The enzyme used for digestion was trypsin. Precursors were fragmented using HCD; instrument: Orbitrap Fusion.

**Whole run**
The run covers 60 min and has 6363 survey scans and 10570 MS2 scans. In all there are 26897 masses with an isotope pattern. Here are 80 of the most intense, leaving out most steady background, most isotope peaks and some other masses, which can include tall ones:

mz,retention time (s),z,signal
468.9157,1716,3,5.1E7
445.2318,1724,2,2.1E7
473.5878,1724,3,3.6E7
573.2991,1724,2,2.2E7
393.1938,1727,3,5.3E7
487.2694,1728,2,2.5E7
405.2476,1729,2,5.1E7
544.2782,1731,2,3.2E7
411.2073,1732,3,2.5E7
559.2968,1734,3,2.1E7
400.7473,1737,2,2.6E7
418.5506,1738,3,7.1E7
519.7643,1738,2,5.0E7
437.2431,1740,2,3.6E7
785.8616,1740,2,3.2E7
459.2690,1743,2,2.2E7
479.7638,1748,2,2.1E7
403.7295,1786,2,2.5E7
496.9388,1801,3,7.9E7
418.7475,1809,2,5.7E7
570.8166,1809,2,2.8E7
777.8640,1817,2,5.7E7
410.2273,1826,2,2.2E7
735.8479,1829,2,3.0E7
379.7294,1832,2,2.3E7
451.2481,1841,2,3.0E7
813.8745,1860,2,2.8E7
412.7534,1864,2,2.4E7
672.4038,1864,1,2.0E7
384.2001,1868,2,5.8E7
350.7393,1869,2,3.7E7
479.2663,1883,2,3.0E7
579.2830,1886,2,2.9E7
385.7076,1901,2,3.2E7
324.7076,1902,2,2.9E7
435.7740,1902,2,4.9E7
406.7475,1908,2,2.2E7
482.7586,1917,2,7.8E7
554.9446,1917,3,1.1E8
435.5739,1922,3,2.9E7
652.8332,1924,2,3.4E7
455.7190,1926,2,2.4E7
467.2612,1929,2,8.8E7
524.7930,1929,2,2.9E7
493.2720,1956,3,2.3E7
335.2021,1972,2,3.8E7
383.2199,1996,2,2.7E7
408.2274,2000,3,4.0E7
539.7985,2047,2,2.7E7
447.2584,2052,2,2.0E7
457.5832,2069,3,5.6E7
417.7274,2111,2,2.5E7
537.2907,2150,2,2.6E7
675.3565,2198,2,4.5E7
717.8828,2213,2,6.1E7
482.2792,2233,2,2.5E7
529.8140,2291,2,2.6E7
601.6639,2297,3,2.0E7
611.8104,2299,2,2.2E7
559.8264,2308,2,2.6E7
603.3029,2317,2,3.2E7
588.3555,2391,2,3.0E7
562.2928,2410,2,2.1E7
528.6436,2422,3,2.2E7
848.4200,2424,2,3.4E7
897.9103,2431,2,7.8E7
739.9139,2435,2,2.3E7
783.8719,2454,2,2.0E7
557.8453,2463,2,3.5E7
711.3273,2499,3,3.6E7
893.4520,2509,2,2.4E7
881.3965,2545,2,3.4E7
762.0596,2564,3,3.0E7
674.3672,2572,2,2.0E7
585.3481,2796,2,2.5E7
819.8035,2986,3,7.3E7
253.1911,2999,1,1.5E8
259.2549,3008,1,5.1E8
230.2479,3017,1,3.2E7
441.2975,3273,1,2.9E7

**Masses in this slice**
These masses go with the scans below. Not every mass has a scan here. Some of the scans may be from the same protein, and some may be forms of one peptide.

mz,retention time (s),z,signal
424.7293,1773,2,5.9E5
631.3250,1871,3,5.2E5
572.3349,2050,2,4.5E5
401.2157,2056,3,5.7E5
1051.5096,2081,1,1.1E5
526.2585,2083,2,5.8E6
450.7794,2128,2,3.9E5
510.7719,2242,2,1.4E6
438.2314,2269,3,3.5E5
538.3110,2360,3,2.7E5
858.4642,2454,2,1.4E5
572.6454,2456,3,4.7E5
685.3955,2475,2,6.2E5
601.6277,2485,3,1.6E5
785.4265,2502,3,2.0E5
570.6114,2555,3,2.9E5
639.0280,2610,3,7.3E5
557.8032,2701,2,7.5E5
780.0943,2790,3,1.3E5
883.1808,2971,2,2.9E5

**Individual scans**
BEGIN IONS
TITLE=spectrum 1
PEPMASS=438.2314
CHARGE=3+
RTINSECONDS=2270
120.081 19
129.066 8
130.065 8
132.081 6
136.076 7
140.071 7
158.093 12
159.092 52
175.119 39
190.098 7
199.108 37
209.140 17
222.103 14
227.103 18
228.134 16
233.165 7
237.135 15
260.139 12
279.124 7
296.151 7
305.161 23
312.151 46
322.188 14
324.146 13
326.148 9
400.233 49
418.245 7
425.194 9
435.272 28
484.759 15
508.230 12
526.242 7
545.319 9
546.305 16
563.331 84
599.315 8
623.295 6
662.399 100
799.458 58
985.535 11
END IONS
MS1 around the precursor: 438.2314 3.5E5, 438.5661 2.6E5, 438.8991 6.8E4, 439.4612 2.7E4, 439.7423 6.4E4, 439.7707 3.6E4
Interpreted peaks: y1 = 175.119 | y2 = 322.188 | y3 = 435.272 | y4 = 563.331 | y5 = 662.399 | y6 = 799.458 | y6^2 = 400.233 | y7 = 985.535 | b2 = 227.103 | b5^2 = 326.148 | y1-NH3 = 158.093 | y2-NH3 = 305.161 | y3-NH3 = 418.245 | y4-H2O = 545.319 | y4-NH3 = 546.305 | y7-NH3^2 = 484.759 | y9-H2O^2 = 599.315 | a2 = 199.108 | HV-CO internal = 209.140 | VQ internal = 228.134 | HV internal = 237.135 | WH-CO internal = 296.151 | WH internal = 324.146 | TWH internal = 425.194 | imm(F) = 120.081 | imm(W) = 159.092
Top hit: PETWHVQLFR (99%)

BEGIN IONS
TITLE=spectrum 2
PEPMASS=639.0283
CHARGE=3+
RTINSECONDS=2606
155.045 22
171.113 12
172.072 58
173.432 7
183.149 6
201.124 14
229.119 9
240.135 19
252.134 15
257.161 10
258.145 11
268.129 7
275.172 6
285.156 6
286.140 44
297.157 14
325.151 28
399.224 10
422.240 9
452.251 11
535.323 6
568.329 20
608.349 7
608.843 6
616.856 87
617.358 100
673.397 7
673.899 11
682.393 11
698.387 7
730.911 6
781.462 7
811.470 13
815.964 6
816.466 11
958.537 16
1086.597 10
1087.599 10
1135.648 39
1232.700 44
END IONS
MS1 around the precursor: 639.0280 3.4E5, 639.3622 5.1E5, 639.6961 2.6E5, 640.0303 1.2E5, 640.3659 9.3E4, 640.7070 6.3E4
Interpreted peaks: y2 = 275.172 | y3 = 422.240 | y4 = 535.323 | y5 = 682.393 | y6 = 781.462 | y9 = 1135.648 | y9^2 = 568.329 | y10 = 1232.700 | y10^2 = 616.856 | y11^2 = 673.397 | y12^2 = 730.911 | y14^2 = 815.964 | b2 = 172.072 | b3 = 285.156 | y2-NH3 = 258.145 | b2-NH3 = 155.045 | b3-NH3 = 268.129 | b4-NH3 = 325.151 | a3 = 257.161 | LG internal = 171.113 | ID-CO internal = 201.124 | ID internal = 229.119 | GID internal = 286.140 | LGID internal = 399.224 | PPEK internal = 452.251 | PPEKVF internal = 698.387 | y10^2 isotope = 617.358 | y11^2 isotope = 673.899 | y14^2 isotope = 816.466
Top hit: GNLGIDLPPEKVFLFQK (99%)

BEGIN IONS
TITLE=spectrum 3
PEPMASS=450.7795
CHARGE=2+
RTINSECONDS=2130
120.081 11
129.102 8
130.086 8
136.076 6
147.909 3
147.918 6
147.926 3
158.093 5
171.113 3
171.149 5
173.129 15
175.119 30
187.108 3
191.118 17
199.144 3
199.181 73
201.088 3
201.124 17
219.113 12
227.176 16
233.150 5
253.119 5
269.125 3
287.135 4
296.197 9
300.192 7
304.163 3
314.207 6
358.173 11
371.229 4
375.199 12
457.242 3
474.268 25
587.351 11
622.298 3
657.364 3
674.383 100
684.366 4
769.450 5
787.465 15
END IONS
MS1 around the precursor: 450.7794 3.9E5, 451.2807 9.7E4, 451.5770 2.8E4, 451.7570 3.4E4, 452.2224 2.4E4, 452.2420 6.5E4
Interpreted peaks: y1 = 175.119 | y2 = 304.163 | y3 = 375.199 | y4 = 474.268 | y5 = 587.351 | y6 = 674.383 | y7 = 787.465 | b2 = 227.176 | b3 = 314.207 | y1-NH3 = 158.093 | y2-NH3 = 287.135 | y3-NH3 = 358.173 | y4-NH3 = 457.242 | y7-H2O = 769.450 | b3-H2O = 296.197 | a2 = 199.181 | VA internal = 171.113 | LS-CO internal = 173.129 | AE internal = 201.088 | LS internal = 201.124 | SLV internal = 300.192 | SLVA internal = 371.229
Top hit: LLSLVAER (99%)

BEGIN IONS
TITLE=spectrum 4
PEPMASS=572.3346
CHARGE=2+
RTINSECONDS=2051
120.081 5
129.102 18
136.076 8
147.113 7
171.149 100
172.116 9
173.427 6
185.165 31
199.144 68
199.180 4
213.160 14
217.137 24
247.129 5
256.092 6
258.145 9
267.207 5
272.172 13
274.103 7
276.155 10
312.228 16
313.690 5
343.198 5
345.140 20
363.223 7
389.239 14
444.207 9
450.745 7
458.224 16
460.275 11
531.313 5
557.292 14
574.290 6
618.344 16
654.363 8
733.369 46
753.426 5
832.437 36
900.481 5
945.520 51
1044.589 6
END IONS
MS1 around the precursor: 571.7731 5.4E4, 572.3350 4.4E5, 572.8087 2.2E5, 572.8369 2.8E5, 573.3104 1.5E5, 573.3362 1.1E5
Interpreted peaks: y1 = 147.113 | y2 = 276.155 | y3 = 389.239 | y4 = 460.275 | y5 = 531.313 | y6 = 618.344 | y7 = 733.369 | y8 = 832.437 | y9 = 945.520 | y10 = 1044.589 | b2 = 199.144 | b3 = 312.228 | y1-H2O = 129.102 | y2-H2O = 258.145 | a2 = 171.149 | VL-CO internal = 185.165 | VL internal = 213.160 | DSA-H2O internal = 256.092 | DSA internal = 274.103 | SAAI internal = 343.198 | DSAA internal = 345.140
Top hit: VVLVDSAAIEK (99%)

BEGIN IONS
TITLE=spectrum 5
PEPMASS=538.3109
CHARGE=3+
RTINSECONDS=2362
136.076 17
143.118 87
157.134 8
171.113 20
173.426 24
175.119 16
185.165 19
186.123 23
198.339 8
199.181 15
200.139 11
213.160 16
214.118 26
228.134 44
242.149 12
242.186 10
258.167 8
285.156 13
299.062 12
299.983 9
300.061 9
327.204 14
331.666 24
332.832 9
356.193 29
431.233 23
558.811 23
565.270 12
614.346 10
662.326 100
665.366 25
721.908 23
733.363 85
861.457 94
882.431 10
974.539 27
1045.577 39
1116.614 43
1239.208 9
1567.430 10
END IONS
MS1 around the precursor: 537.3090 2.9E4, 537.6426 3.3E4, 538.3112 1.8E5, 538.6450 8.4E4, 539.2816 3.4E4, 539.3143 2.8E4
Interpreted peaks: y1 = 175.119 | y5 = 565.270 | y6 = 662.326 | y6^2 = 331.666 | y7 = 733.363 | y8 = 861.457 | y8^2 = 431.233 | y9 = 974.539 | y10 = 1045.577 | y11 = 1116.614 | y11^2 = 558.811 | y13^2 = 665.366 | y14^2 = 721.908 | b2 = 171.113 | a2 = 143.118 | NV-CO internal = 186.123 | KA internal = 200.139 | NV internal = 214.118 | IN internal = 228.134 | VAA internal = 242.149 | IK internal = 242.186 | NVA internal = 285.156 | INV internal = 327.204 | NVAA internal = 356.193
Top hit: GIINVAAIKAPGFGER (99%)

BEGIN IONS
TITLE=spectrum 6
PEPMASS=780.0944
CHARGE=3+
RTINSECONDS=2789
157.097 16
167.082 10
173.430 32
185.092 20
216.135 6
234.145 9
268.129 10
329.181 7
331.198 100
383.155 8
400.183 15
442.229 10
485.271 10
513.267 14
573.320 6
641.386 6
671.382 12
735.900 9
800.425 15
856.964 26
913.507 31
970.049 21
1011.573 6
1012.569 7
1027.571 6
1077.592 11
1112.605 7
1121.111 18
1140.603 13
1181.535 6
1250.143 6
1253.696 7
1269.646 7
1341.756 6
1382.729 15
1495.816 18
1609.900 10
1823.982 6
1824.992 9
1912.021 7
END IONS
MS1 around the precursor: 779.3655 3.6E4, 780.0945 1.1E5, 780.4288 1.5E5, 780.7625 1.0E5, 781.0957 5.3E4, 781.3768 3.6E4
Interpreted peaks: y2 = 234.145 | y3 = 331.198 | y5 = 573.320 | y12 = 1341.756 | y12^2 = 671.382 | y13^2 = 735.900 | y14^2 = 800.425 | y15^2 = 856.964 | y16^2 = 913.507 | y17^2 = 970.049 | y19^2 = 1077.592 | y20^2 = 1121.111 | b2 = 185.092 | b4 = 400.183 | b5 = 513.267 | y2-H2O = 216.135 | y4-H2O = 442.229 | y20-NH3^2 = 1112.605 | b2-H2O = 167.082 | b3-H2O = 268.129 | b4-NH3 = 383.155 | a2 = 157.097 | a5 = 485.271 | TNL internal = 329.181
Top hit: PSTNLLLEEPIRMASILEPSK (99%)

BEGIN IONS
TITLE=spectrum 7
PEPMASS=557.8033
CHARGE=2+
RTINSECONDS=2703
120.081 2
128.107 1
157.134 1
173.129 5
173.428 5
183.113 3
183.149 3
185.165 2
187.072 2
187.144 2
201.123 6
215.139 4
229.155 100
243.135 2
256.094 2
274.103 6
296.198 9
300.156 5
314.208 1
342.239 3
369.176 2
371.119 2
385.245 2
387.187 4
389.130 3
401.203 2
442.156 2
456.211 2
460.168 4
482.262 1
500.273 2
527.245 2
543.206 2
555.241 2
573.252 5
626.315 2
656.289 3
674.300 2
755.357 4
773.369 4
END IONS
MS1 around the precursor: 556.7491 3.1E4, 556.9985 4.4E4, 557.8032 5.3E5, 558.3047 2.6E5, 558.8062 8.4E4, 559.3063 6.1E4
Interpreted peaks: y2 = 229.155 | y3 = 342.239 | b2 = 201.123 | b3 = 314.208 | b4 = 385.245 | b5 = 500.273 | b8 = 773.369 | b2-H2O = 183.113 | b3-H2O = 296.198 | b5-H2O = 482.262 | b7-H2O = 626.315 | b8-H2O = 755.357 | a2 = 173.129 | AD internal = 187.072 | TI-CO internal = 187.144 | TI internal = 215.139 | EI internal = 243.135 | ADS-H2O internal = 256.094 | ADS internal = 274.103 | IAD internal = 300.156 | IADS internal = 387.187 | DSGE internal = 389.130 | TIAD internal = 401.203
Top hit: VTIADSGEIPL (99%)

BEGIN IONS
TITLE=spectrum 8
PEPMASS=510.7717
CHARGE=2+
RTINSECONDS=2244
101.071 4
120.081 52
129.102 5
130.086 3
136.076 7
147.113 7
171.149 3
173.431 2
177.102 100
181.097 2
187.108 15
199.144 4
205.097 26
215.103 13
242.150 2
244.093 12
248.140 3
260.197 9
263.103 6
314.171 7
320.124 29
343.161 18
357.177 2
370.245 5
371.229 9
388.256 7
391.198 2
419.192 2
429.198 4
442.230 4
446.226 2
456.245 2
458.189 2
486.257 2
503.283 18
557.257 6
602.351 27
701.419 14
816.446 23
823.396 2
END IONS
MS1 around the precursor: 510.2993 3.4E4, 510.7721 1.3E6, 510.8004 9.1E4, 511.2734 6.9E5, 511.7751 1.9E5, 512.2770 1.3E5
Interpreted peaks: y1 = 147.113 | y2 = 260.197 | y3 = 388.256 | y4 = 503.283 | y5 = 602.351 | y6 = 701.419 | y7 = 816.446 | b2 = 205.097 | b3 = 320.124 | b4 = 419.192 | y1-H2O = 129.102 | y1-NH3 = 130.086 | y3-H2O = 370.245 | y3-NH3 = 371.229 | y4-NH3 = 486.257 | a2 = 177.102 | a4 = 391.198 | VV-CO internal = 171.149 | DV-CO internal = 187.108 | VV internal = 199.144 | DV internal = 215.103 | QI internal = 242.150 | DQ internal = 244.093 | FD internal = 263.103 | DVV internal = 314.171 | VDQ internal = 343.161 | DQI internal = 357.177 | DVVD internal = 429.198 | VVDQ internal = 442.230 | VDQI internal = 456.245 | imm(Q) = 101.071 | imm(F) = 120.081
Top hit: GFDVVDQIK (99%)

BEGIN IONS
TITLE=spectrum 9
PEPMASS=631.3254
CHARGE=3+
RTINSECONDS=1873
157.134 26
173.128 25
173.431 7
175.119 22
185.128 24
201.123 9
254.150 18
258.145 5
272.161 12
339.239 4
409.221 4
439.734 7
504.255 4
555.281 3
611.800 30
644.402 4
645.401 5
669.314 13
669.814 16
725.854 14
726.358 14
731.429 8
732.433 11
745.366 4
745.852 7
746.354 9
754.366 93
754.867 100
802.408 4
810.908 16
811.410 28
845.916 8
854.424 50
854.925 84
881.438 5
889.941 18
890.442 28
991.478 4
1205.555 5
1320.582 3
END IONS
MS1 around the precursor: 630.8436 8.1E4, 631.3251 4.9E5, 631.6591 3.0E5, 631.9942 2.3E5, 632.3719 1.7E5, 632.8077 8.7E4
Interpreted peaks: y1 = 175.119 | y3 = 409.221 | y7^2 = 439.734 | y8^2 = 504.255 | y10^2 = 611.800 | y11^2 = 669.314 | y12^2 = 725.854 | y13^2 = 754.366 | y14^2 = 810.908 | y15^2 = 854.424 | y16^2 = 889.941 | b2 = 185.128 | b3 = 272.161 | y11-NH3 = 1320.582 | y13-H2O^2 = 745.366 | y13-NH3^2 = 745.852 | y15-NH3^2 = 845.916 | y16-NH3^2 = 881.438 | b3-H2O = 254.150 | a2 = 157.134 | SI-CO internal = 173.128 | SI internal = 201.123 | SIG internal = 258.145 | y11^2 isotope = 669.814 | y12^2 isotope = 726.358 | y13-NH3^2 isotope = 746.354 | y13^2 isotope = 754.867 | y14^2 isotope = 811.410 | y15^2 isotope = 854.925 | y16^2 isotope = 890.442
Top hit: LASIGLDNTEANRQAYR (99%)

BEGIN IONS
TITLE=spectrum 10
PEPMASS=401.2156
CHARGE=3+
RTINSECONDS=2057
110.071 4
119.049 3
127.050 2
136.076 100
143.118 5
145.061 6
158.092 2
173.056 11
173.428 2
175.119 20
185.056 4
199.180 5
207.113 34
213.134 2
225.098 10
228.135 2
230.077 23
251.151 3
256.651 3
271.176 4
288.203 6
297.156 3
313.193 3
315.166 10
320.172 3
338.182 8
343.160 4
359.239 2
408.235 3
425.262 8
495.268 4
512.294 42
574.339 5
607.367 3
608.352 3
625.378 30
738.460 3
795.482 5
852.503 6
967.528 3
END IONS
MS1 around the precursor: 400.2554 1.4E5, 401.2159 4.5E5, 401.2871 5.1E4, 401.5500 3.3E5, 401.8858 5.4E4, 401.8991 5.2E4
Interpreted peaks: y1 = 175.119 | y2 = 288.203 | y3 = 425.262 | y3^2 = 213.134 | y4 = 512.294 | y4^2 = 256.651 | y5 = 625.378 | y5^2 = 313.193 | y6 = 738.460 | y7 = 795.482 | y1-NH3 = 158.092 | y2-NH3 = 271.176 | y3-NH3 = 408.235 | y4-NH3 = 495.268 | y5-H2O = 607.367 | y5-NH3 = 608.352 | SH internal = 225.098 | HL internal = 251.151 | ISH-H2O internal = 320.172 | ISH internal = 338.182 | imm(H) = 110.071 | imm(Y) = 136.076
Top hit: YNEGLISHLR (99%)

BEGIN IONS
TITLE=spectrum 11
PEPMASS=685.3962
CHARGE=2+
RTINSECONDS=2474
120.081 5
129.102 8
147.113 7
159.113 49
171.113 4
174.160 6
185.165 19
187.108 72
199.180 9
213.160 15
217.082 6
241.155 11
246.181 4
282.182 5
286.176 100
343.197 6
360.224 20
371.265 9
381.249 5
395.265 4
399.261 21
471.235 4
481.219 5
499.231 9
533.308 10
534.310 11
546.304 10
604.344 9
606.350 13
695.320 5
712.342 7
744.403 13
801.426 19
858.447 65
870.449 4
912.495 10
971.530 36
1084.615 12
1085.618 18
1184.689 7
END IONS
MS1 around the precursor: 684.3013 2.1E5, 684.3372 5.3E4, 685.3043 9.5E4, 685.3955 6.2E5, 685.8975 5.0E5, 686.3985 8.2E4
Interpreted peaks: y1 = 147.113 | y2 = 246.181 | y3 = 360.224 | y4 = 546.304 | y6 = 744.403 | y7 = 801.426 | y8 = 858.447 | y9 = 971.530 | y10 = 1084.615 | b2 = 187.108 | b3 = 286.176 | b4 = 399.261 | y1-H2O = 129.102 | y3-NH3 = 343.197 | b4-H2O = 381.249 | a2 = 159.113 | a4 = 371.265 | LG internal = 171.113 | VI-CO internal = 185.165 | VI internal = 213.160 | PTWN internal = 499.231
Top hit: SVVILGGPTWNVK (99%)

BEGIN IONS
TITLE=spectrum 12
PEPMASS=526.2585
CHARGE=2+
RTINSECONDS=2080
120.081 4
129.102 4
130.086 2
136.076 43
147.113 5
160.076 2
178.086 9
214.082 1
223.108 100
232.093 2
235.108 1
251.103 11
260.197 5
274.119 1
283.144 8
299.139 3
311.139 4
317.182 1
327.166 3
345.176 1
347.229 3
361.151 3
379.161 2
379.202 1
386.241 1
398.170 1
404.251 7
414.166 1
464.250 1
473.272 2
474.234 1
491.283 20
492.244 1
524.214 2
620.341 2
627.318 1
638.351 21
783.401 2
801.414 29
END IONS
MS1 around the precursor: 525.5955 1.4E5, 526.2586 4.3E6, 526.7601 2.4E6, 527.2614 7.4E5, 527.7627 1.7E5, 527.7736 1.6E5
Interpreted peaks: y1 = 147.113 | y2 = 260.197 | y3 = 347.229 | y4 = 404.251 | y5 = 491.283 | y6 = 638.351 | y7 = 801.414 | b2 = 251.103 | b3 = 414.166 | y1-H2O = 129.102 | y1-NH3 = 130.086 | y4-H2O = 386.241 | y5-H2O = 473.272 | y6-H2O = 620.341 | y7-H2O = 783.401 | y8-NH3^2 = 474.234 | a2 = 223.108 | SGS-H2O internal = 214.082 | SGS internal = 232.093 | FS internal = 235.108 | YF-CO internal = 283.144 | YF internal = 311.139 | SGSL internal = 345.176 | FSGS internal = 379.161 | YFS internal = 398.170 | imm(F) = 120.081 | imm(Y) = 136.076
Top hit: SYYFSGSLK (99%)

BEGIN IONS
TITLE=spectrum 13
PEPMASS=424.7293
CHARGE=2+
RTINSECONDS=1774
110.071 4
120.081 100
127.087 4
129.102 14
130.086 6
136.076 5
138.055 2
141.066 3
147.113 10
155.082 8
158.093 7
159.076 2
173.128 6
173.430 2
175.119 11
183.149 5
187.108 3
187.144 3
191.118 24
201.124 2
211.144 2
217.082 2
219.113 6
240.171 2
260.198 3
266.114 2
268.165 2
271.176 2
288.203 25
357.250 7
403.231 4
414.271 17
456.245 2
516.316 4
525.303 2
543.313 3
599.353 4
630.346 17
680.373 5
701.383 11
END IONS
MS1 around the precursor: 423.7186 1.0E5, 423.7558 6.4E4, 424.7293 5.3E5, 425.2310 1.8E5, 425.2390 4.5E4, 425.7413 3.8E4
Interpreted peaks: y1 = 147.113 | y2 = 260.198 | y3 = 357.250 | y4 = 414.271 | y5 = 543.313 | y6 = 630.346 | y7 = 701.383 | b2 = 219.113 | y1-H2O = 129.102 | y1-NH3 = 130.086 | y5-H2O = 525.303 | a2 = 191.118 | GP-CO internal = 127.087 | AS-H2O internal = 141.066 | GP internal = 155.082 | AS internal = 159.076 | PL-CO internal = 183.149 | PL internal = 211.144 | SE internal = 217.082 | GPL internal = 268.165 | imm(F) = 120.081
Top hit: FASEGPLK (99%)

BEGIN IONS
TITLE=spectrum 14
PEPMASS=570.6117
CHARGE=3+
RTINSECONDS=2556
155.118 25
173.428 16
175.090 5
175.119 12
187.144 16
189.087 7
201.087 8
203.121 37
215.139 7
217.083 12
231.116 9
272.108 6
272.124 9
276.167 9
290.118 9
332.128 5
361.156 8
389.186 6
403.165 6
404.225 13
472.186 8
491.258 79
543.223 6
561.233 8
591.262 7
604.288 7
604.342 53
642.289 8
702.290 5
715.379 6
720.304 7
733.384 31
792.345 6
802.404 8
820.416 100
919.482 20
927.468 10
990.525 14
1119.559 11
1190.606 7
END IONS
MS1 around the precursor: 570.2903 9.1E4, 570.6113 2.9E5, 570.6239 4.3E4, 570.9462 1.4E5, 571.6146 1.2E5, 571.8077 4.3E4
Interpreted peaks: y1 = 175.119 | y2 = 276.167 | y3 = 404.225 | y4 = 491.258 | y5 = 604.342 | y6 = 733.384 | y7 = 820.416 | y8 = 919.482 | y9 = 990.525 | y10 = 1119.559 | y11 = 1190.606 | b4 = 389.186 | b6 = 591.262 | b7 = 720.304 | y6-H2O = 715.379 | y7-H2O = 802.404 | b7-H2O = 702.290 | SE-CO internal = 189.087 | AE internal = 201.087 | SE internal = 217.083 | AEA internal = 272.124 | M(+15.99)AA internal = 290.118 | MAE internal = 332.128 | AMAE internal = 403.165
Top hit: VM(+15.99)AAMAEAVSEISQTR (50%); VMAAM(+15.99)AEAVSEISQTR (50%)
Same sequence; the site is what is uncertain.

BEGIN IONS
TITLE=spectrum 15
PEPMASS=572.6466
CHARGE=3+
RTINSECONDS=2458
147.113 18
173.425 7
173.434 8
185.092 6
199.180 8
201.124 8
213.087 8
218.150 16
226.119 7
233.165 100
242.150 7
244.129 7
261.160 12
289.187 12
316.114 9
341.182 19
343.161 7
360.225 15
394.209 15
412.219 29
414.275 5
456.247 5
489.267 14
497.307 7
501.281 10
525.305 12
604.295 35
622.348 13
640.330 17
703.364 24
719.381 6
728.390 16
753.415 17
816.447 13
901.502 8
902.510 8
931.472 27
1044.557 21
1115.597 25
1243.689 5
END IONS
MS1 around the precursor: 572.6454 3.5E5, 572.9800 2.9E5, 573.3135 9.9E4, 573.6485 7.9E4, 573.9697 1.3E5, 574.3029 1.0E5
Interpreted peaks: y1 = 147.113 | y2 = 218.150 | y3 = 289.187 | y4 = 360.225 | y5 = 489.267 | y6 = 604.295 | y7 = 703.364 | y8 = 816.447 | y9 = 931.472 | y10 = 1044.557 | y11 = 1115.597 | y12 = 1243.689 | y12^2 = 622.348 | y14^2 = 728.390 | b2 = 261.160 | y2-NH3 = 201.124 | y14-H2O^2 = 719.381 | a2 = 233.165 | PD-CO internal = 185.092 | PD internal = 213.087 | DK internal = 244.129 | DEA internal = 316.114 | PDK internal = 341.182 | EAAA internal = 343.161 | PDKA internal = 412.219 | PDKAI internal = 525.305 | PDKAID internal = 640.330
Top hit: FLPDKAIDLVDEAAAK (99%)

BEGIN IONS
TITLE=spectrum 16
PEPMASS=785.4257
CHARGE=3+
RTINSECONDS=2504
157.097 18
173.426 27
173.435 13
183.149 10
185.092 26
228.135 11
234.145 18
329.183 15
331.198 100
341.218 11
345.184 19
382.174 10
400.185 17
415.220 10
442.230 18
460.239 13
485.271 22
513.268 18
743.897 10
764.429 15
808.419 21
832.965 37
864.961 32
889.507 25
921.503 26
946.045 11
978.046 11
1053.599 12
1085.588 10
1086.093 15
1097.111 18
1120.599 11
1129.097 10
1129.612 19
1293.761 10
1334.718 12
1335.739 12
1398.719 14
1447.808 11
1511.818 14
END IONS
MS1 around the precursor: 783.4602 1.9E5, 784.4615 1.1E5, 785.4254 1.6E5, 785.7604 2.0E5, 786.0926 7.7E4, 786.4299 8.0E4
Against scan 6, the neutral mass is about 15.99 Da heavier. Recurring here: scan 6's b2, b4, b5, y2 and y3. Moved by the same mass, divided by the ion's charge: scan 6's y13^2 to 743.897, y14^2 to 808.419, y15^2 to 864.961, y16^2 to 921.503, y17^2 to 978.046.
Interpreted peaks: y2 = 234.145 | y3 = 331.198 | y4 = 460.239 | y13^2 = 743.897 | y14^2 = 808.419 | y15^2 = 864.961 | y16^2 = 921.503 | y17^2 = 978.046 | y19^2 = 1085.588 | y20^2 = 1129.097 | b2 = 185.092 | b4 = 400.185 | b5 = 513.268 | y4-H2O = 442.230 | y15-CH4SO^2 = 832.965 | y16-CH4SO^2 = 889.507 | y17-CH4SO^2 = 946.045 | y20-CH4SO^2 = 1097.111 | y20-NH3^2 = 1120.599 | b4-H2O = 382.174 | a2 = 157.097 | a5 = 485.271 | NL internal = 228.135 | TNL internal = 329.183 | NLL internal = 341.218 | y19^2 isotope = 1086.093
Top hit: PSTNLLLEEPIRM(+15.99)ASILEPSK (99%)

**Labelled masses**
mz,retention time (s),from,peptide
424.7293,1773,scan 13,FASEGPLK
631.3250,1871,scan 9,LASIGLDNTEANRQAYR
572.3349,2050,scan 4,VVLVDSAAIEK
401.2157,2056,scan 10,YNEGLISHLR
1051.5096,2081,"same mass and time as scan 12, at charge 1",SYYFSGSLK
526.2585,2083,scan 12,SYYFSGSLK
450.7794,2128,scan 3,LLSLVAER
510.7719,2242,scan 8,GFDVVDQIK
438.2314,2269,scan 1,PETWHVQLFR
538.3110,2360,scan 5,GIINVAAIKAPGFGER
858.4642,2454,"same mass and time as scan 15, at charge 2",FLPDKAIDLVDEAAAK
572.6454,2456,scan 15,FLPDKAIDLVDEAAAK
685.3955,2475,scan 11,SVVILGGPTWNVK
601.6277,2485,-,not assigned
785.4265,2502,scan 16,PSTNLLLEEPIRM(+15.99)ASILEPSK
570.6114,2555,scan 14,VM(+15.99)AAMAEAVSEISQTR (site uncertain)
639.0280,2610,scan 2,GNLGIDLPPEKVFLFQK
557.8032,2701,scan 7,VTIADSGEIPL
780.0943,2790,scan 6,PSTNLLLEEPIRMASILEPSK
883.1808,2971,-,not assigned